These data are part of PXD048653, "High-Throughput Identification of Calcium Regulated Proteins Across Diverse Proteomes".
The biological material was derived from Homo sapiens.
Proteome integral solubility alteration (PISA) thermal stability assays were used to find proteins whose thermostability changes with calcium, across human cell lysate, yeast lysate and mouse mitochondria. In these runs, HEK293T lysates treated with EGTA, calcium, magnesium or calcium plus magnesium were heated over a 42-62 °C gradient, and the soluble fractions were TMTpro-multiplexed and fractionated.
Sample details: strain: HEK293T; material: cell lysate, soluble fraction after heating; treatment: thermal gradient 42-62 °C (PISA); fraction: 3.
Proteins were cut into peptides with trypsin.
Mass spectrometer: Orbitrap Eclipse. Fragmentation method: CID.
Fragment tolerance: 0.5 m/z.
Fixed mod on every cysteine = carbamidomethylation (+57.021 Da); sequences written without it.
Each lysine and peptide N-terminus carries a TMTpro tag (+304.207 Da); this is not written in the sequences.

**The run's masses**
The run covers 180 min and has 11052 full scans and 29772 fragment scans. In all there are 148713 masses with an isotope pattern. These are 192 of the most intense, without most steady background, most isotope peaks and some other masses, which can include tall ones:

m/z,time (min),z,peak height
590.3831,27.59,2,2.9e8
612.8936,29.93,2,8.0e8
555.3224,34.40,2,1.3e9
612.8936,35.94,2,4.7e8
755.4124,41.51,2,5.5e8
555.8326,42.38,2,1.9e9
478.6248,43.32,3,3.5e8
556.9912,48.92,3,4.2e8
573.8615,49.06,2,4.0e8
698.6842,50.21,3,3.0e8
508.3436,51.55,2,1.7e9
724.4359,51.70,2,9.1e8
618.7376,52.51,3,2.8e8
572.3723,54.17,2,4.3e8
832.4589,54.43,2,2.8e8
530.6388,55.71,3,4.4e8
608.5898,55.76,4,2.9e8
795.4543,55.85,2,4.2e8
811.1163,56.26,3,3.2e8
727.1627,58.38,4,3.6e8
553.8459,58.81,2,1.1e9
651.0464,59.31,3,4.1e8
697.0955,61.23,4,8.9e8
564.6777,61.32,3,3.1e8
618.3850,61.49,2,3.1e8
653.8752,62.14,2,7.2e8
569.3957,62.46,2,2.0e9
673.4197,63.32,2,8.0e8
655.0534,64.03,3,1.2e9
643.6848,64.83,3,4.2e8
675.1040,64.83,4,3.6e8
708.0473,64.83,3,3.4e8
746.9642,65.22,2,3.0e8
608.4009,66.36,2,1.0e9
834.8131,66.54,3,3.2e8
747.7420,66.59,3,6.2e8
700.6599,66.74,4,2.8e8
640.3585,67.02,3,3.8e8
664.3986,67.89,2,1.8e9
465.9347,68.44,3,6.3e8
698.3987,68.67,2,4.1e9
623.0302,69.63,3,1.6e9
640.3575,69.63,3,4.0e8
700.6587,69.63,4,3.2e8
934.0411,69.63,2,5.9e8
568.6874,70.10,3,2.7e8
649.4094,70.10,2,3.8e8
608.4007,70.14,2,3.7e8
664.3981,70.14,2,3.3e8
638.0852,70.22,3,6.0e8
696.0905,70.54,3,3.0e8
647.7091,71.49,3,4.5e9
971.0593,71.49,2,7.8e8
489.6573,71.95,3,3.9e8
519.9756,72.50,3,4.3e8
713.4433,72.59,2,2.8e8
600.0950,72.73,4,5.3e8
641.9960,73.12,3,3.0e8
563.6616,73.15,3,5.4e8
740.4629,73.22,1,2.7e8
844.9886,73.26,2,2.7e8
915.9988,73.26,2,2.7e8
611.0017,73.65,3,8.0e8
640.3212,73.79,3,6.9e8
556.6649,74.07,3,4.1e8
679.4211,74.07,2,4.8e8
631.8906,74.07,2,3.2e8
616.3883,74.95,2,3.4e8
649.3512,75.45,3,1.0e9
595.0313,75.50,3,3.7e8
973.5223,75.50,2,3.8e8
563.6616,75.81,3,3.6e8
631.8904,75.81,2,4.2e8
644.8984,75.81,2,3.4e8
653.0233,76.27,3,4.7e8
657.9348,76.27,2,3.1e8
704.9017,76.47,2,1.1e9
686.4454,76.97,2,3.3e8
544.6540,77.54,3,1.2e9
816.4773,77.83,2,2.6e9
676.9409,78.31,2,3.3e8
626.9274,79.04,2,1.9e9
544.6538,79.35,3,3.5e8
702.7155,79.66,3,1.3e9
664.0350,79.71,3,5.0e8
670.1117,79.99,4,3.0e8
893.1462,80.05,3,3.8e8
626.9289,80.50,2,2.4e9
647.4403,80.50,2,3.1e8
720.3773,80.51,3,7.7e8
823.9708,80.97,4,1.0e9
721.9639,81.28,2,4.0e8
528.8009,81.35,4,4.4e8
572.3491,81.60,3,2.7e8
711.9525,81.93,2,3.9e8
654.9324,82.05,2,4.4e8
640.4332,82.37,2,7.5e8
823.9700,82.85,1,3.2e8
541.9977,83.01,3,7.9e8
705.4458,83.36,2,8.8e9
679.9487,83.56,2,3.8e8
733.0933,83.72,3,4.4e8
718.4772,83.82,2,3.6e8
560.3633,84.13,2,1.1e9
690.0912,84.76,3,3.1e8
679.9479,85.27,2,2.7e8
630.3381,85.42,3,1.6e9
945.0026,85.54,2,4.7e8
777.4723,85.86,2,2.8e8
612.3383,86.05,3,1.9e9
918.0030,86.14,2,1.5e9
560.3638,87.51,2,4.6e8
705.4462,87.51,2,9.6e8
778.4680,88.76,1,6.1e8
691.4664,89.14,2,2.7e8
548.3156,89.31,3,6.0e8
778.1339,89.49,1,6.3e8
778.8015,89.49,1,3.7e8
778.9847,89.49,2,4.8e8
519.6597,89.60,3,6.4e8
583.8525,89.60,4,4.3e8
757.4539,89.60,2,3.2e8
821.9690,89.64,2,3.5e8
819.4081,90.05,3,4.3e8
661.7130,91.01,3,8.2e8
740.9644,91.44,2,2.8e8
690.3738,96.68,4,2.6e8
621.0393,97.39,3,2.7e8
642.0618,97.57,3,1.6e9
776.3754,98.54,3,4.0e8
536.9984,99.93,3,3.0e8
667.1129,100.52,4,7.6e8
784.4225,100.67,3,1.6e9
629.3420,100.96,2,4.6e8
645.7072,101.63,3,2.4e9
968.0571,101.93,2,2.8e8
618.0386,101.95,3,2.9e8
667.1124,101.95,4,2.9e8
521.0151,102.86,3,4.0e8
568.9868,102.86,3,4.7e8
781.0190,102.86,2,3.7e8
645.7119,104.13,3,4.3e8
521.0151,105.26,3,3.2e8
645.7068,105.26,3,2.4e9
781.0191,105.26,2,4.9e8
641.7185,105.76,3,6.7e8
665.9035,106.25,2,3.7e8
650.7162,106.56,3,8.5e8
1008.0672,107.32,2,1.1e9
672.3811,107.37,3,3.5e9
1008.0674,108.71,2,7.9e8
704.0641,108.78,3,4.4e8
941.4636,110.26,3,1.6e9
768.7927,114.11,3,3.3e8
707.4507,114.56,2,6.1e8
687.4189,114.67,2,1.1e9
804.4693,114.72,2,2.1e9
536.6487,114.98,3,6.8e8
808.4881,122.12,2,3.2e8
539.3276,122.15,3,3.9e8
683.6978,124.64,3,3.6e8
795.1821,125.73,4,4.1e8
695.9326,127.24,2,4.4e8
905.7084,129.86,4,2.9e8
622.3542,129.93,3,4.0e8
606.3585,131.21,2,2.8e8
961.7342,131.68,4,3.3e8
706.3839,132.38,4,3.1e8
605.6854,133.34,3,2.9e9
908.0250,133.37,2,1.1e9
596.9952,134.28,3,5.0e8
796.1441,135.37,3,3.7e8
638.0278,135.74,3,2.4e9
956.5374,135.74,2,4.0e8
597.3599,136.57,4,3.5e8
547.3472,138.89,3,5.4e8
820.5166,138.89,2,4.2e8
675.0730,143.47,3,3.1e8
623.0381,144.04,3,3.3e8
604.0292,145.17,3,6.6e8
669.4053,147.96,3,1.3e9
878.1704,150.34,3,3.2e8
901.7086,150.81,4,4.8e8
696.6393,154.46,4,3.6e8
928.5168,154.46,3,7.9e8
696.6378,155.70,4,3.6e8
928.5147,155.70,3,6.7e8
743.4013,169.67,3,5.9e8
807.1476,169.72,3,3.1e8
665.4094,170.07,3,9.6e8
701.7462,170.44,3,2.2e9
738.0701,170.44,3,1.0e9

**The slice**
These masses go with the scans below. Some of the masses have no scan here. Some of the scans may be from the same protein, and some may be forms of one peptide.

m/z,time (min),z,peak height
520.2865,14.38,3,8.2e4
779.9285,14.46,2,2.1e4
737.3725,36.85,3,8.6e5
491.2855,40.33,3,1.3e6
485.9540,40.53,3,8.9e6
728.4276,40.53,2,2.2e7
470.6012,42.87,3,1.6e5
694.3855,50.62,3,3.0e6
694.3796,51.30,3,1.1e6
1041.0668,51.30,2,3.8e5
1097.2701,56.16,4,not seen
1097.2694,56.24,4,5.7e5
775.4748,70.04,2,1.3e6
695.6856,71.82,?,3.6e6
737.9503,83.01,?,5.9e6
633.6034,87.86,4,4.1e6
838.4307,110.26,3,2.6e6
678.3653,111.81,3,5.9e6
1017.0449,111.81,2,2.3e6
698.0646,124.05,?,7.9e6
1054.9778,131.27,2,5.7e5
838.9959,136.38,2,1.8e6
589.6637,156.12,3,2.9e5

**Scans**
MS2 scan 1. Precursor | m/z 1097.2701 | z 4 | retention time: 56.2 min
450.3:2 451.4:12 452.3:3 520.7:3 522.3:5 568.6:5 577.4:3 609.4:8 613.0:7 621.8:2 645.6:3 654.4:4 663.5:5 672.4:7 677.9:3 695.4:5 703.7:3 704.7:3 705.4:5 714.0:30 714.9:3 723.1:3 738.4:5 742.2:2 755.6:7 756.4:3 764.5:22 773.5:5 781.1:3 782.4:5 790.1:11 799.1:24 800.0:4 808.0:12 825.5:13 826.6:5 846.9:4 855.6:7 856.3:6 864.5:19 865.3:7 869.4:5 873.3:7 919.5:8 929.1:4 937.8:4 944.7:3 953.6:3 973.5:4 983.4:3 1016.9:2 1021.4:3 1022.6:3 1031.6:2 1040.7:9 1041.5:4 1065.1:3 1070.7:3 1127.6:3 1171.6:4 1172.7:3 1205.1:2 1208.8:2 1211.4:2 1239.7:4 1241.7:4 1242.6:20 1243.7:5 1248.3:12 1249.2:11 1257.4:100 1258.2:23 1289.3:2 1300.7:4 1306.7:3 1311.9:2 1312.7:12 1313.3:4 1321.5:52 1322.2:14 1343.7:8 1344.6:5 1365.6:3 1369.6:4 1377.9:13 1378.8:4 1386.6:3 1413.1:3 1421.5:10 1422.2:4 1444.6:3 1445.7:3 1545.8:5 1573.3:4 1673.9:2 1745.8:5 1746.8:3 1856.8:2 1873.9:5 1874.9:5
Rank 1: TCESSNTSATTTSIQPNLENSNSSSELNSSQSESAK
Confidence: high
Protein: Nucleosome-remodeling factor subunit BPTF (BPTF, Q12830)
Peak identities: y1 451.4; y1 M+1 452.3; y2 522.3; y3 609.4; b3 695.4; b11-H2O^2 714.0; y4 738.4; b4-H2O or b12-H2O^2 764.5; b4 782.4; y5 825.5; y5 M+1 826.6; b5 869.4; y6 953.6; y16^2 973.5; b6 983.4; y7-H2O 1022.6; y7 1040.7; y7 M+1 1041.5; y8 1127.6; b8 1171.6; b8 M+1 1172.7; y20^2 1208.8; y9 1241.7; b9 1242.6; b9 M+1 1243.7; y21-H2O^2 1248.3; y21^2 1257.4; y22^2 or b22^2 1321.5; b10 1343.7; b10 M+1 1344.6; y23^2 1377.9; y24^2 1421.5; b11 1444.6; b11 M+1 1445.7; b12 1545.8; b29^2 1673.9; b14 1745.8; b14 M+1 1746.8; b15 1873.9; b15 M+1 1874.9

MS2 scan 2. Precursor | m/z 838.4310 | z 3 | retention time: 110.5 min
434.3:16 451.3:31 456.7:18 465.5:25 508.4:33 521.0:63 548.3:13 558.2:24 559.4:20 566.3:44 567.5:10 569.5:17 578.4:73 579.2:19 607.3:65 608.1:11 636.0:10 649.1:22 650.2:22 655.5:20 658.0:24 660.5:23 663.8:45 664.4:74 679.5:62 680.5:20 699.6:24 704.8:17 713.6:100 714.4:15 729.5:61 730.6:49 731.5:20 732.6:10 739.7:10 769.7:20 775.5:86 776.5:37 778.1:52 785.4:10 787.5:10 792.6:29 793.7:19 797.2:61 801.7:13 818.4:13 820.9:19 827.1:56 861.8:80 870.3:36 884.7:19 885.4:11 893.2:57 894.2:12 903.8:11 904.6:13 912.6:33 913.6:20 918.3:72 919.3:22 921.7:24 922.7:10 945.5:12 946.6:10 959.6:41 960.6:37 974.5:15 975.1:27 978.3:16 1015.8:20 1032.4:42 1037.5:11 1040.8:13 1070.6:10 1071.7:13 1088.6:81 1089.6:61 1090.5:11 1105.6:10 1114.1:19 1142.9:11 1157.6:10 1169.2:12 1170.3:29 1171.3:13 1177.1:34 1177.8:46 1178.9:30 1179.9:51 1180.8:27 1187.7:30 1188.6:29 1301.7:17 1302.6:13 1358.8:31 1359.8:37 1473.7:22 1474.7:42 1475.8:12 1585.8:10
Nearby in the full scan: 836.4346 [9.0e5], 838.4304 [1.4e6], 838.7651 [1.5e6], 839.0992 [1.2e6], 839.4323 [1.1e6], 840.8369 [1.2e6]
Rank 1: EILDHQDGNVEDDGLTGLLR
Confidence: high
Protein: Ubiquitin carboxyl-terminal hydrolase 34 (USP34, Q70CQ2)
Peak identities: b1 434.3; b6^2 521.0; b7^2 578.4; b3 660.5; b9^2 663.8; b10^2 713.6; y7 729.5; b4 775.5; b4 M+1 776.5; b11^2 778.1; y15^2 801.7; y16^2 870.3; b13^2 893.2; b5 912.6; b5 M+1 913.6; b14^2 921.7; y9 959.6; b15^2 978.3; y19^2 or b6 1040.8; y10 1088.6; y10 M+1 1089.6; b19^2 1170.3; y11 1187.7; y12 1301.7; y12 M+1 1302.6; y13 1358.8; y14 1473.7

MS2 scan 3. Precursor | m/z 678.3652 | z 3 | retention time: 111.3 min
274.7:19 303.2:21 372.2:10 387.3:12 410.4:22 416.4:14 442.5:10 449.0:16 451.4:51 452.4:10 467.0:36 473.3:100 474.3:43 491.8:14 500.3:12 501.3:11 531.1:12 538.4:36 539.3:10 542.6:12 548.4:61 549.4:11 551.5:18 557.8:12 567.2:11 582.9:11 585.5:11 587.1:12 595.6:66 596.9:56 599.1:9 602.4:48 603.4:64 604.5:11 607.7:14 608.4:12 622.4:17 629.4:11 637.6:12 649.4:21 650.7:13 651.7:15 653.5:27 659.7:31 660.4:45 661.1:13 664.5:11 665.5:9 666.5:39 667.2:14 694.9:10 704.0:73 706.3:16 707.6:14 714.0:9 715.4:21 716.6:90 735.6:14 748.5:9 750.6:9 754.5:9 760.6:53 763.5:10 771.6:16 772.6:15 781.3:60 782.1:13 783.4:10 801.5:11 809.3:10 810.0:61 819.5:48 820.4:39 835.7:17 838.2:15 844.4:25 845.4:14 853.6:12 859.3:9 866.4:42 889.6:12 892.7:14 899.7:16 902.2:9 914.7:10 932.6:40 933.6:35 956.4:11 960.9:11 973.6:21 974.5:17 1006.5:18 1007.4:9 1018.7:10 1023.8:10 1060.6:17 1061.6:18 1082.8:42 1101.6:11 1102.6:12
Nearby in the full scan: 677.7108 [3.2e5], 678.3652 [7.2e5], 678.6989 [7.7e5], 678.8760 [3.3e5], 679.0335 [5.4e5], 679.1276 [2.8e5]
Rank 1: ETNGLLQEELEGLQR
Confidence: high
Protein: Mitotic spindle assembly checkpoint protein MAD1 (MAD1L1, Q9Y6D9)
Peak identities: y2 303.2; y3 416.4; y4 473.3; y4 M+1 474.3; y9^2 551.5; b8^2 595.6; y5 602.4; b3 649.4; b9^2 659.7; y11^2 664.5; b4 706.3; y6 715.4; b10^2 716.6; b11^2 781.3; b5 819.5; y7 844.4; y7 M+1 845.4; b13^2 866.4; b6 932.6; y8 973.6; b7 1060.6; y9 1101.6

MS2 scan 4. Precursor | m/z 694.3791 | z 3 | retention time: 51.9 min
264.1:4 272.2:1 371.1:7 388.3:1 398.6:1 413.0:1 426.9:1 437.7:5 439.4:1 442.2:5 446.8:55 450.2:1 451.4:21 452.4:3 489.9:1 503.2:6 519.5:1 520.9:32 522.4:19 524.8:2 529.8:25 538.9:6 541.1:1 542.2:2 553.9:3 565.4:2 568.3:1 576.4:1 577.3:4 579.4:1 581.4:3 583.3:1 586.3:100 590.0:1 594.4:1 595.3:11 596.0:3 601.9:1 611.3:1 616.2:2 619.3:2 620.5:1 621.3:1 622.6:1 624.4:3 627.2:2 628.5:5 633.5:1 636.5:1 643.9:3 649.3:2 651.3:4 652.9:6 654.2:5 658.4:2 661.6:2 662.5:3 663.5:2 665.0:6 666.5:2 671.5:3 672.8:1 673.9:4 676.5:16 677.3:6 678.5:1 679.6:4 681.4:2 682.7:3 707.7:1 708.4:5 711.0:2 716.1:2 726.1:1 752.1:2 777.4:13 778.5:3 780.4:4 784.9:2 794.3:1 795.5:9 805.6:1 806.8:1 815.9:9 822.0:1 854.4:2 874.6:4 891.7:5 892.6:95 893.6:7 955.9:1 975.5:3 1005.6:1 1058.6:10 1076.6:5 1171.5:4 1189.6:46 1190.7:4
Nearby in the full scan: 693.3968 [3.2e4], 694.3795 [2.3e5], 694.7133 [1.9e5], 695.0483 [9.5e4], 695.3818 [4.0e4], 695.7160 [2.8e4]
Rank 1: VDEEPTTLPSGEAK
Confidence: high
Protein: WASH complex subunit 2A (WASHC2A, Q641Q2) (or a close relative)
Peak identities: y6^2 446.8; y1 451.4; y1 M+1 452.4; y7^2 503.2; y2 522.4; b7-H2O^2 529.8; b7^2 538.9; y8^2 553.9; b8-H2O^2 586.3; b8^2 or y9-H2O^2 595.3; y3 651.3; y10^2 652.9; y4 708.4; b4 777.4; b12^2 780.4; y5 795.5; b13^2 815.9; y6 892.6; y6 M+1 893.6; b6 975.5; b7-H2O 1058.6; b7 1076.6; b8 1189.6

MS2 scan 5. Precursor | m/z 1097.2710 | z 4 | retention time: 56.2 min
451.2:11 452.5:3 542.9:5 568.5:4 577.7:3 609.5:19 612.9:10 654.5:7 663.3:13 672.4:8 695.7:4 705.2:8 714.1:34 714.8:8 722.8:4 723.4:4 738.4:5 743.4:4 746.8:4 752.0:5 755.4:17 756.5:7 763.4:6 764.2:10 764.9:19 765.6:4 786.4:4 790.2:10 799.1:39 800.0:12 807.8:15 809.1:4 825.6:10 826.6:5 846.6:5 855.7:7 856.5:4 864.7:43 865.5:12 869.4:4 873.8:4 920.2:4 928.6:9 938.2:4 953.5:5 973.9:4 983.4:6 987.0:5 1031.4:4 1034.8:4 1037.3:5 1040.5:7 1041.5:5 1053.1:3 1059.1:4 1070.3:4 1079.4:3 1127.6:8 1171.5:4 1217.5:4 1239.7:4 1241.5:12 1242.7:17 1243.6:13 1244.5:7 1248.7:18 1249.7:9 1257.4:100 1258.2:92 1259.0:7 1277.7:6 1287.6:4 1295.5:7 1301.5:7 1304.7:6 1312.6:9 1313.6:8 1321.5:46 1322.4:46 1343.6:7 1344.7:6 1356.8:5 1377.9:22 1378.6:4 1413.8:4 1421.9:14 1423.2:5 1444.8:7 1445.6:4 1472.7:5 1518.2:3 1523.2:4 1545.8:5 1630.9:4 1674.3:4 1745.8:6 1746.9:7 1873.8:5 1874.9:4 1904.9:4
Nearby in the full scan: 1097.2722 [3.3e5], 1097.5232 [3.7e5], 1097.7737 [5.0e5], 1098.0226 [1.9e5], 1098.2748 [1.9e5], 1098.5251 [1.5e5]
The same precursor as scan 1 and at about the same time. The peaks in common include that scan's b11, b12, y1, y3, y5, y8, y21^2 and y23^2.
Rank 1: TCESSNTSATTTSIQPNLENSNSSSELNSSQSESAK
Confidence: high
Protein: Nucleosome-remodeling factor subunit BPTF (BPTF, Q12830)
Peak identities: y1 451.2; y3 609.5; b10^2 672.4; y5 825.6; y5 M+1 826.6; b5 869.4; y8 1127.6; b8 1171.5; b9 1242.7; b9 M+1 1243.6; y21^2 1257.4; y22^2 or b22^2 1321.5; b10 1343.6; b10 M+1 1344.7; y23^2 1377.9; b11 1444.8; b11 M+1 1445.6; b12 1545.8

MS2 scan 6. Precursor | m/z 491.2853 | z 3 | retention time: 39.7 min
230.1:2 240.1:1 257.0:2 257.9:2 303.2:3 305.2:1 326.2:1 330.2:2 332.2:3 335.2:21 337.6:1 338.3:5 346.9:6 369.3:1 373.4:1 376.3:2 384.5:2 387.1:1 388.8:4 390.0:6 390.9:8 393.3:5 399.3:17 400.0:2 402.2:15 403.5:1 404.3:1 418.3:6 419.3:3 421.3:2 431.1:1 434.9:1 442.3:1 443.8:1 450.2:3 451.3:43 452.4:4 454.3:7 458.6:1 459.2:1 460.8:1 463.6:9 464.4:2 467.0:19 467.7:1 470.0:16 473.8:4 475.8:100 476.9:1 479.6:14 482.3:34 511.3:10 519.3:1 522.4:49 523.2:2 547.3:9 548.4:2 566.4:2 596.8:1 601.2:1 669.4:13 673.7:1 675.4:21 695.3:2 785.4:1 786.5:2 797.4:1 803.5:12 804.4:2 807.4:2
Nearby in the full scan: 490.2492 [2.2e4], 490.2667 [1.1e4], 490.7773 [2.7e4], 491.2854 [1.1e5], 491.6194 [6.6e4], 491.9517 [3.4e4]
Rank 1: LEQQM(ox)AK
Confidence: high
Protein: Coronin-1C (CORO1C, Q9ULV4)
Peak identities: y3^2 335.2; b4-H2O^2 393.3; y4^2 399.3; b4^2 402.2; b1 418.3; y1 451.3; y1 M+1 452.4; y5^2 463.6; b5-H2O^2 467.0; b5^2 475.8; b6^2 511.3; y2 522.4; y2 M+1 523.2; b2 547.3; b2 M+1 548.4; y3 669.4; b3 675.4; b4 803.5; b4 M+1 804.4

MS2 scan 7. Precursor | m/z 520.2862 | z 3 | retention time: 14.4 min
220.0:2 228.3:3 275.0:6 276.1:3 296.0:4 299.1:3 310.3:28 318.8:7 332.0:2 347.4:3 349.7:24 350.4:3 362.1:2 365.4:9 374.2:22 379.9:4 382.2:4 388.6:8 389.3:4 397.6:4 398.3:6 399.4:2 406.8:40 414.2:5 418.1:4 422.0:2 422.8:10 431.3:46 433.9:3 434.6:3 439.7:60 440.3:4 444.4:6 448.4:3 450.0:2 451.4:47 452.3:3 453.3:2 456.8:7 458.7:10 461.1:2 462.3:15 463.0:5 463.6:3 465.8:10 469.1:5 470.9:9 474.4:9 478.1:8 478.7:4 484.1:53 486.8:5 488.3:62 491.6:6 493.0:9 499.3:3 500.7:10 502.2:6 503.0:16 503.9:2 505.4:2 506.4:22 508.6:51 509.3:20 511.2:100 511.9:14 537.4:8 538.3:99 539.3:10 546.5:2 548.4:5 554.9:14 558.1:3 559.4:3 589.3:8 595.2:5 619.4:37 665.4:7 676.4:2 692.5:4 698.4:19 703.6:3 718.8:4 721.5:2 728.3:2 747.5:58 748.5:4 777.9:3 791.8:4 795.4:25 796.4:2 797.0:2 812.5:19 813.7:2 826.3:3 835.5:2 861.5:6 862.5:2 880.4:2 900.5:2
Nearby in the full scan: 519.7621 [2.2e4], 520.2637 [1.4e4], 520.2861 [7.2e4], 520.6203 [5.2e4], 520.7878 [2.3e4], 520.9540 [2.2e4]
Rank 1: SNLQNCSK
Confidence: high
Protein: DNA polymerase delta subunit 3 (POLD3, Q15054)
Peak identities: b3^2 310.3; y3^2 349.7; b4-H2O^2 365.4; b4^2 374.2; y4^2 406.8; b5^2 431.3; y1 451.4; y1 M+1 452.3; y5^2 470.9; b2-H2O 488.3; b2 506.4; b6^2 511.2; y2 538.3; y2 M+1 539.3; b7^2 554.9; b3 619.4; y3 698.4; b4 747.5; b4 M+1 748.5; y4-NH3 795.4; y4-NH3 M+1 796.4; y4 812.5; b5 861.5; b5 M+1 862.5

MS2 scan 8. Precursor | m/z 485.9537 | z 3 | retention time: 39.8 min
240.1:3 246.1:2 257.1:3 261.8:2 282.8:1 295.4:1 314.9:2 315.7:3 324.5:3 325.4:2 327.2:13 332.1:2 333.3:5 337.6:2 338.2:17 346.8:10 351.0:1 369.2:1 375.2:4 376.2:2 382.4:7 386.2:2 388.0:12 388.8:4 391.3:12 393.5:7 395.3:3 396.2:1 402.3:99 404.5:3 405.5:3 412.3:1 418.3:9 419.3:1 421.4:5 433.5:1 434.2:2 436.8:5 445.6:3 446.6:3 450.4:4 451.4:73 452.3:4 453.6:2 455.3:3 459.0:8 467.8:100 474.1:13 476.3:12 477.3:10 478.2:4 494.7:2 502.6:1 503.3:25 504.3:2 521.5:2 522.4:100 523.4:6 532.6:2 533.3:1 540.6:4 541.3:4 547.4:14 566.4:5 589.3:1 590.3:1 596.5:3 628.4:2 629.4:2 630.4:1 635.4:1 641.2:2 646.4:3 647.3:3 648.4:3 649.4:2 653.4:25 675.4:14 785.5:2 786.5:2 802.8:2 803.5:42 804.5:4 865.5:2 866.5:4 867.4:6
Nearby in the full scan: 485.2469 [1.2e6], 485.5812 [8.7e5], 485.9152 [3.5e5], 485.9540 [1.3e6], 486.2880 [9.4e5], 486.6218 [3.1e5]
Compared with scan 6, this peptide measures about 15.99 Da lighter. The peaks in common include that scan's b1, b2, b3, b4, b4^2, y1 and y2. Shifted by that mass, divided by the ion's charge: that scan's b5^2 to 467.8, b6^2 to 503.3, y3 to 653.4, y3^2 to 327.2, y4^2 to 391.3.
Rank 1: LEQQMAK
Confidence: high
Protein: Coronin-1C (CORO1C, Q9ULV4)
Peak identities: y3^2 327.2; b3^2 338.2; y4^2 391.3; b4^2 402.3; b1 418.3; b1 M+1 419.3; y1 451.4; y1 M+1 452.3; y5^2 455.3; b5^2 467.8; b6^2 503.3; y2 522.4; y2 M+1 523.4; b2 547.4; y3 653.4; b3 675.4; b4-H2O 785.5; b4 803.5; b4 M+1 804.5

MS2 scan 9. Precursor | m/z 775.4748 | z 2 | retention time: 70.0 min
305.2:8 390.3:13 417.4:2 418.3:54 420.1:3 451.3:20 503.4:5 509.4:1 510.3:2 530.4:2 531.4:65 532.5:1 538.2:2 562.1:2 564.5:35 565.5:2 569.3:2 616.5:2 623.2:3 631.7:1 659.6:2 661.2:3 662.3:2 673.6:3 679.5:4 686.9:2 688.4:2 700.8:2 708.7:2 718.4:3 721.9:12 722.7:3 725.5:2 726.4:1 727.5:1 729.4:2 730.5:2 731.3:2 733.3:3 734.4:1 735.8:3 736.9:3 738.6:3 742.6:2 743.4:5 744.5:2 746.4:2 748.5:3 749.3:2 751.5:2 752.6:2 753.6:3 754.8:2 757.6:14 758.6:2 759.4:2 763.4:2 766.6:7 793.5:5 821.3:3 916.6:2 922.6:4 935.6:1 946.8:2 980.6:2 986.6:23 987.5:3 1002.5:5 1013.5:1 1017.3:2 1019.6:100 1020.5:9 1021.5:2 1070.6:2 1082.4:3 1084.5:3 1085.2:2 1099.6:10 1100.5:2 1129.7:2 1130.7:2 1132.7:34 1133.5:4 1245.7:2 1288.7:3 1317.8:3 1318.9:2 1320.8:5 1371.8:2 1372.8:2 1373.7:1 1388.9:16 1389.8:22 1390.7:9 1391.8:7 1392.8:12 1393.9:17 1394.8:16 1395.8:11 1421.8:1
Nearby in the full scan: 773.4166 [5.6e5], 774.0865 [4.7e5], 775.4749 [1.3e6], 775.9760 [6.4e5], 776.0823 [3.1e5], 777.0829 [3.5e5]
Rank 1: IIPENDIK
Confidence: high
Protein: Nucleosome-remodeling factor subunit BPTF (BPTF, Q12830)
Peak identities: a1 390.3; b1 418.3; y1 451.3; a2 503.4; b2 531.4; b2 M+1 532.5; y2 564.5; y2 M+1 565.5; y3 679.5; b4 757.6; b4 M+1 758.6; prec-H2O^2 766.6; y4 793.5; y5 922.6; b6 986.6; b6 M+1 987.5; y6-NH3 1002.5; y6 1019.6; y6 M+1 1020.5; b7 1099.6; b7 M+1 1100.5; y7 1132.7; y7 M+1 1133.5

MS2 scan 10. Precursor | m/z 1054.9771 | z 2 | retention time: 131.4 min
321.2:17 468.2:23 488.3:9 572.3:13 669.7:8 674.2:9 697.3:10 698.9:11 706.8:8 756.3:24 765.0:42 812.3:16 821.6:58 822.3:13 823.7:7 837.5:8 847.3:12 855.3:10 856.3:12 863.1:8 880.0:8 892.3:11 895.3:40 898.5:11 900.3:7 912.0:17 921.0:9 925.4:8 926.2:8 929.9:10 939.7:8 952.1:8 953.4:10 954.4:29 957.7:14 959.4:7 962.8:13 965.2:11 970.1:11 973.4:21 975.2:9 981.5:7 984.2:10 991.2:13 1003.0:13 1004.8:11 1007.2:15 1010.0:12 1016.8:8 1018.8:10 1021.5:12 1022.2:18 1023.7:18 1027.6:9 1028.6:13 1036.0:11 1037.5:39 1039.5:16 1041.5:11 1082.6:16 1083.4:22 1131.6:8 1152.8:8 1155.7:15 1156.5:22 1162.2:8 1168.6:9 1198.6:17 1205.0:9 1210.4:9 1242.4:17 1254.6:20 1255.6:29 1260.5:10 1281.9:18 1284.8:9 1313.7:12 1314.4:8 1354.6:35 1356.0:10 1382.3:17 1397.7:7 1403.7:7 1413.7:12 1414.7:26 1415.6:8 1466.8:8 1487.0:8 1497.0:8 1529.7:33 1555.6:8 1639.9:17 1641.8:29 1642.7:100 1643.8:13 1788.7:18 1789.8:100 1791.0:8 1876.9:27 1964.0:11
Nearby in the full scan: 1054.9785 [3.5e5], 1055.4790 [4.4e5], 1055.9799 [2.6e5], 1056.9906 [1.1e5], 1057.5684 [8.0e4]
Rank 1: GLFSDEEDSEDLFSSQ
Confidence: medium
Protein: WASH complex subunit 2A (WASHC2A, Q641Q2) (or a close relative), if the peptide is right
Peak identities: y3 321.2; y4 468.2; y8-NH3 895.3; a6 925.4; b6 953.4; y9 1027.6; b7 1082.6; y10 1156.5; b9 1284.8; b10 1413.7; b12 1641.8; b13 1788.7

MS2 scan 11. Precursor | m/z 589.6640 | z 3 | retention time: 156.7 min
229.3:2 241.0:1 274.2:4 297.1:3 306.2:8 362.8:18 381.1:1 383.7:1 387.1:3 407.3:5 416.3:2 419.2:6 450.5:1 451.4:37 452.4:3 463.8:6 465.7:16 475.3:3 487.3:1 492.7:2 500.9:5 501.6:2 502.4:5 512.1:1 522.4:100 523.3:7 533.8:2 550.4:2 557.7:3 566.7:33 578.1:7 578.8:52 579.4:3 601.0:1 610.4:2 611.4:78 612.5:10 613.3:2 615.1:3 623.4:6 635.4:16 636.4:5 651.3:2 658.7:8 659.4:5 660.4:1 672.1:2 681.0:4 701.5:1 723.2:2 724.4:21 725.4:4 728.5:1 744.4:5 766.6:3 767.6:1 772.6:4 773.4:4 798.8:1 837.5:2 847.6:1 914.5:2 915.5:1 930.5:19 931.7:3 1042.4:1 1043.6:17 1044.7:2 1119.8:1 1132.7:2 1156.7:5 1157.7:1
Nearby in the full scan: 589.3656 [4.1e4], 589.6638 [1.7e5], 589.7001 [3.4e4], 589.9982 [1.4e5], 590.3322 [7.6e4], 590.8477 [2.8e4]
Rank 1: EYFWLLCK
Confidence: high
Protein: Ubiquitin carboxyl-terminal hydrolase 34 (USP34, Q70CQ2)
Peak identities: y2^2 306.2; y3^2 362.8; y4^2 419.2; y1 451.4; y1 M+1 452.4; b4^2 465.7; b5^2 522.4; b6^2 578.8; y2 611.4; y2 M+1 612.5; y3 724.4; y3 M+1 725.4; b3 744.4; y4 837.5; b4 930.5; b4 M+1 931.7; b5 1043.6; b5 M+1 1044.7; b6 1156.7; b6 M+1 1157.7

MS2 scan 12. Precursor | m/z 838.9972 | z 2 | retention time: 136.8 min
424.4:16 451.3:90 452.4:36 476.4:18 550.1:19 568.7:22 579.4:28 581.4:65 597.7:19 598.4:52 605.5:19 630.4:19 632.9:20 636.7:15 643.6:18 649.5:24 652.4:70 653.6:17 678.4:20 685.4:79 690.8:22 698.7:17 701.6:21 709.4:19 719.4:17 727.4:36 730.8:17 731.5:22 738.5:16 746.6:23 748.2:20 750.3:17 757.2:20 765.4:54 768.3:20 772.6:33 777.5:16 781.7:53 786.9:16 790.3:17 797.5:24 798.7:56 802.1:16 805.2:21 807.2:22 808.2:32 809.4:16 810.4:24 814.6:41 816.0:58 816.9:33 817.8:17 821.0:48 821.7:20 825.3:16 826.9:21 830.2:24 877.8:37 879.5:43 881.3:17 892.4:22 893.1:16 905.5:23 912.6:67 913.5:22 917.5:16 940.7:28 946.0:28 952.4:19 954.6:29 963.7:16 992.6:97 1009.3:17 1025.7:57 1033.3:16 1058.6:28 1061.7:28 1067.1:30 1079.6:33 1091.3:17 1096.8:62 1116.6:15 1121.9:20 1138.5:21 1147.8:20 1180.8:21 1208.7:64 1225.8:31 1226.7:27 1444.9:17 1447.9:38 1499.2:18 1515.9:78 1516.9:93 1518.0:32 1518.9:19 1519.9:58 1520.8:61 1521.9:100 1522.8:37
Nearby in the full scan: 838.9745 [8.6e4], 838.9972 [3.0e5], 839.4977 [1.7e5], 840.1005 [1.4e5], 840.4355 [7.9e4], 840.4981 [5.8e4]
Rank 1: FEALNLSFK
Confidence: high
Protein: POU domain, class 2, transcription factor 1 (POU2F1, P14859) (or a close relative)
Peak identities: a1 424.4; y1 451.3; b2 581.4; y2 598.4; b3 652.4; b3 M+1 653.6; y3 685.4; b4 765.4; y4 798.7; prec-H2O^2 830.2; b5 879.5; y5 912.6; y5 M+1 913.5; b6 992.6; y6 1025.7; b7-H2O 1061.7; b7 1079.6; y7 1096.8; b8-H2O or y8-NH3 1208.7; y8 1225.8

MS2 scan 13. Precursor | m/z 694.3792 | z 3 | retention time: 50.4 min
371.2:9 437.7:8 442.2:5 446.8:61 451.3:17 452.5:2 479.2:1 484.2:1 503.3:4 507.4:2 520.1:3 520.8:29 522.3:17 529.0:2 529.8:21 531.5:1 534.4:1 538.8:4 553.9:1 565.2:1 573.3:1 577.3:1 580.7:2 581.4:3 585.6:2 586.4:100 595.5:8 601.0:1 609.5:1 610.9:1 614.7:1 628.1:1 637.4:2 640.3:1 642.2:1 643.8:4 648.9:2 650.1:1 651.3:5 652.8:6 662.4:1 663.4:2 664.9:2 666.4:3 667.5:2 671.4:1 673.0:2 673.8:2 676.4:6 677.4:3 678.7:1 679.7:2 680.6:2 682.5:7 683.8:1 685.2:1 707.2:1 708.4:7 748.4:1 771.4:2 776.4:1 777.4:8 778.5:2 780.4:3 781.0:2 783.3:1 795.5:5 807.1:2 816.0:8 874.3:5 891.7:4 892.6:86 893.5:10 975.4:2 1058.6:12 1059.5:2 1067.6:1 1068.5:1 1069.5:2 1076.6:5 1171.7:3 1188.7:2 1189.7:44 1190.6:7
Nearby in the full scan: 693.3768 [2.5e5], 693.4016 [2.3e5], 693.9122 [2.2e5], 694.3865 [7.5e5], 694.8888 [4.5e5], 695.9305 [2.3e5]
Same precursor as scan 4, but 2 min earlier. Shared peaks include that scan's y1, y2, y3, y4, y5, y6, y6^2 and y7^2.
Rank 1: VDEEPTTLPSGEAK
Confidence: high
Protein: WASH complex subunit 2A (WASHC2A, Q641Q2) (or a close relative)
Peak identities: y6^2 446.8; y1 451.3; y1 M+1 452.5; y7^2 503.3; y2 522.3; b7-H2O^2 529.8; b7^2 538.8; b8-H2O^2 586.4; b8^2 or y9-H2O^2 595.5; y3 651.3; y4 708.4; b4 777.4; b12^2 780.4; y5 795.5; b13^2 816.0; y6 892.6; y6 M+1 893.5; b6 975.4; b7-H2O 1058.6; b7-H2O M+1 1059.5; b7 1076.6; b8-H2O 1171.7; b8 1189.7; b8 M+1 1190.6

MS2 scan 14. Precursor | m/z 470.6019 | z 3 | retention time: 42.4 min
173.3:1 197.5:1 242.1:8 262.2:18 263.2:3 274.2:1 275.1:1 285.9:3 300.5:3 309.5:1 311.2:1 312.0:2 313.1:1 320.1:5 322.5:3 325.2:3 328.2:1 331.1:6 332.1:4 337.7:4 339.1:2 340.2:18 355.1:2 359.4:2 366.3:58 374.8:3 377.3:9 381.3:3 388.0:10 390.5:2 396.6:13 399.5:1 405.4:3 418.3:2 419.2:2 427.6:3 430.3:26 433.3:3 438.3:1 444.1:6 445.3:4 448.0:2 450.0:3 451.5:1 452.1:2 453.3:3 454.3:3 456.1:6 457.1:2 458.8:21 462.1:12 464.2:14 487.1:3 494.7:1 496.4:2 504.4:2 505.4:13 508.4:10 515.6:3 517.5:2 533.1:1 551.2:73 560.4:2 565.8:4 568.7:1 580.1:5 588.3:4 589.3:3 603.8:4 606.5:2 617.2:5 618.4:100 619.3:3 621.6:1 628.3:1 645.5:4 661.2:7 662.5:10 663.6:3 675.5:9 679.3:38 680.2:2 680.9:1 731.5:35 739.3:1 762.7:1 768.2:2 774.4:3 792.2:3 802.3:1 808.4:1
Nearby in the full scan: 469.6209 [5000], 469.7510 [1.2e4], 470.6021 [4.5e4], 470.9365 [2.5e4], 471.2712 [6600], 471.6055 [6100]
Rank 1: VTILQSSDSR
Confidence: high
Protein: Cip1-interacting zinc finger protein (CIZ1, Q9ULV3)
Peak identities: y2 262.2; y6^2 340.2; b4^2 366.3; y3 377.3; y7^2 396.6; b5^2 430.3; y8^2 453.3; y4 464.2; b2 505.4; b7-H2O^2 508.4; y5 551.2; b3 or b9^2 618.4; y6 679.3; y6 M+1 680.2; b4 731.5

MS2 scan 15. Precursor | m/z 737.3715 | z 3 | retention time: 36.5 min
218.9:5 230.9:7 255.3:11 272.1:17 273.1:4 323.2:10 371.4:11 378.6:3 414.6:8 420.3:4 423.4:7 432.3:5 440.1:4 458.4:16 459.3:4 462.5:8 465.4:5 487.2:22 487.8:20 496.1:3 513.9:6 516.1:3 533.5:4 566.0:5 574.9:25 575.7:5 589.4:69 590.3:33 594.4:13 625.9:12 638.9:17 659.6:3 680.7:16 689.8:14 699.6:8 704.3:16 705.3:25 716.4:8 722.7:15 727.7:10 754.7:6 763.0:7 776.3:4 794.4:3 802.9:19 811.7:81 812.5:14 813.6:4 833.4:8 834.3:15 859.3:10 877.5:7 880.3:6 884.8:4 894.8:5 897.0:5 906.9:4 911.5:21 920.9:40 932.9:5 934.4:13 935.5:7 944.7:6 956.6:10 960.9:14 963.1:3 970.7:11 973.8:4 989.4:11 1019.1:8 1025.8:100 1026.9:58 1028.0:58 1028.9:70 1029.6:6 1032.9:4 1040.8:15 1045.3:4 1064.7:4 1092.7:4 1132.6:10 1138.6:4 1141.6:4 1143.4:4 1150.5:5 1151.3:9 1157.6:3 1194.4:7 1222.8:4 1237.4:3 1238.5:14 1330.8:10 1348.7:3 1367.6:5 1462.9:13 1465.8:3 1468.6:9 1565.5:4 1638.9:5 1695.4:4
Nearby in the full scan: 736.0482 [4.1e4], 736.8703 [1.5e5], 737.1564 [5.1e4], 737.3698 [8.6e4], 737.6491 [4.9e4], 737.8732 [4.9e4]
Rank 1: RLAAQESSETEDMSVPR
Confidence: high
Protein: WASH complex subunit 2A (WASHC2A, Q641Q2)
Peak identities: y2-NH3 255.3; y2 272.1; b3^2 323.2; y3 371.4; y4 458.4; y4 M+1 459.3; y10^2 575.7; y5 589.4; y5 M+1 590.3; b9^2 638.9; b10^2 689.8; y6 704.3; b4 716.4; b12^2 811.7; y7 833.4; b14-H2O^2 911.5; y8 934.4; y8 M+1 935.5; b6-NH3 956.6; b15-H2O^2 960.9; b6 973.8; y10-H2O 1132.6; y10 1150.5

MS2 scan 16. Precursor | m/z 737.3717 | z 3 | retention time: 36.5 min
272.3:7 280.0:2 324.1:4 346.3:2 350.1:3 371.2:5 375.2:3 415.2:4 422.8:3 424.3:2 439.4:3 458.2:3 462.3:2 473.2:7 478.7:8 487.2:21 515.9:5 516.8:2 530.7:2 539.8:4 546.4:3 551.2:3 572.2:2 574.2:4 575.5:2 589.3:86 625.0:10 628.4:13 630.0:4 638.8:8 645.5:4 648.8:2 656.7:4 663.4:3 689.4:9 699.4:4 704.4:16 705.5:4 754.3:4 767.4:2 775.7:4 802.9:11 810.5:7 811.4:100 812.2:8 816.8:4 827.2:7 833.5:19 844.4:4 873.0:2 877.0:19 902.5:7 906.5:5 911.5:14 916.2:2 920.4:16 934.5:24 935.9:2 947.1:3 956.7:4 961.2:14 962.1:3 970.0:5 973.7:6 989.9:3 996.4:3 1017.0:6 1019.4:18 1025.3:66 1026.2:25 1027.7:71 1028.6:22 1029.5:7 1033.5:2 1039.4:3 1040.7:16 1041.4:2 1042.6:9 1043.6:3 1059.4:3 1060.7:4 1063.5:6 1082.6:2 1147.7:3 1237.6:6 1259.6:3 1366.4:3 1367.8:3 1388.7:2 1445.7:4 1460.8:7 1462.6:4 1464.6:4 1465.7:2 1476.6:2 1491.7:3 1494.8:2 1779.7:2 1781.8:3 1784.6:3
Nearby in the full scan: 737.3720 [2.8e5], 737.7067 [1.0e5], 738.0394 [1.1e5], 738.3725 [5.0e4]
The same precursor as scan 15 and at about the same time. Recurring here: scan 15's b9^2, b10^2, b12^2, y2, y5, y6, y7 and y8.
Rank 1: RLAAQESSETEDMSVPR
Confidence: high
Protein: WASH complex subunit 2A (WASHC2A, Q641Q2)
Peak identities: y2 272.3; b6^2 487.2; y5 589.3; b3-NH3 628.4; b9^2 638.8; b3 645.5; b10^2 689.4; y6 704.4; y6 M+1 705.5; b12^2 811.4; y7 833.5; b13^2 877.0; b14-H2O^2 911.5; b14^2 920.4; y8 934.5; b6-NH3 956.7; b15-H2O^2 961.2; b6 973.7; b7-H2O 1042.6; b7 1060.7; y9 1063.5; b8 1147.7; y11 1237.6; y13 1494.8

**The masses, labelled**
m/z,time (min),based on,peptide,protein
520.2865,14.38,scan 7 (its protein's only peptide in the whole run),SNLQNCSK,POLD3 (rests on one peptide)
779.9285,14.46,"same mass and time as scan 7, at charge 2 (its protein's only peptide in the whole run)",SNLQNCSK,POLD3 (rests on one peptide)
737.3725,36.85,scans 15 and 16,RLAAQESSETEDMSVPR,WASHC2A
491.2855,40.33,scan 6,LEQQM(ox)AK,CORO1C
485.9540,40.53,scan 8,LEQQMAK,CORO1C
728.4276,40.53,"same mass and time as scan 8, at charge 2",LEQQMAK,CORO1C
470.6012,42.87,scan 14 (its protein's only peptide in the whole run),VTILQSSDSR,CIZ1 (rests on one peptide)
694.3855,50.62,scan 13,VDEEPTTLPSGEAK,WASHC2A (or a close relative)
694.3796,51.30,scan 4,VDEEPTTLPSGEAK,WASHC2A (or a close relative)
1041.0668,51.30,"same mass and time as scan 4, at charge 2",VDEEPTTLPSGEAK,WASHC2A (or a close relative)
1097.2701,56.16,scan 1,TCESSNTSATTTSIQPNLENSNSSSELNSSQSESAK,BPTF
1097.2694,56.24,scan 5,TCESSNTSATTTSIQPNLENSNSSSELNSSQSESAK,BPTF
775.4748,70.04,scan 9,IIPENDIK,BPTF
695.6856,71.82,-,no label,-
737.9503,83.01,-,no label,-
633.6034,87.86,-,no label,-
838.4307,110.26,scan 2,EILDHQDGNVEDDGLTGLLR,USP34
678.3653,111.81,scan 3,ETNGLLQEELEGLQR,MAD1L1
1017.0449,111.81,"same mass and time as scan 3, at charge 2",ETNGLLQEELEGLQR,MAD1L1
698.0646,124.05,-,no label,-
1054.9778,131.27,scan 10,GLFSDEEDSEDLFSSQ (uncertain),"WASHC2A (or a close relative), if the peptide is right"
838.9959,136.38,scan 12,FEALNLSFK,POU2F1 (or a close relative)
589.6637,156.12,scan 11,EYFWLLCK,USP34

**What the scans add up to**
- Scans 1, 5 and 9: 2 peptides of Nucleosome-remodeling factor subunit BPTF (BPTF, Q12830). These scans cover residues 690-725 and 1572-1579 of its 3046 residues.
- Scans 2 and 11: 2 peptides of Ubiquitin carboxyl-terminal hydrolase 34 (USP34, Q70CQ2). These scans cover residues 1733-1740 and 1773-1792 of its 3546 residues.
- Scans 4, 13, 15 and 16: 2 peptides of WASH complex subunit 2A (WASHC2A, Q641Q2). These scans cover residues 305-318 and 1047-1063 of its 1341 residues. 1 of the peptides could also come from a close relative. Scan 10 may belong here too.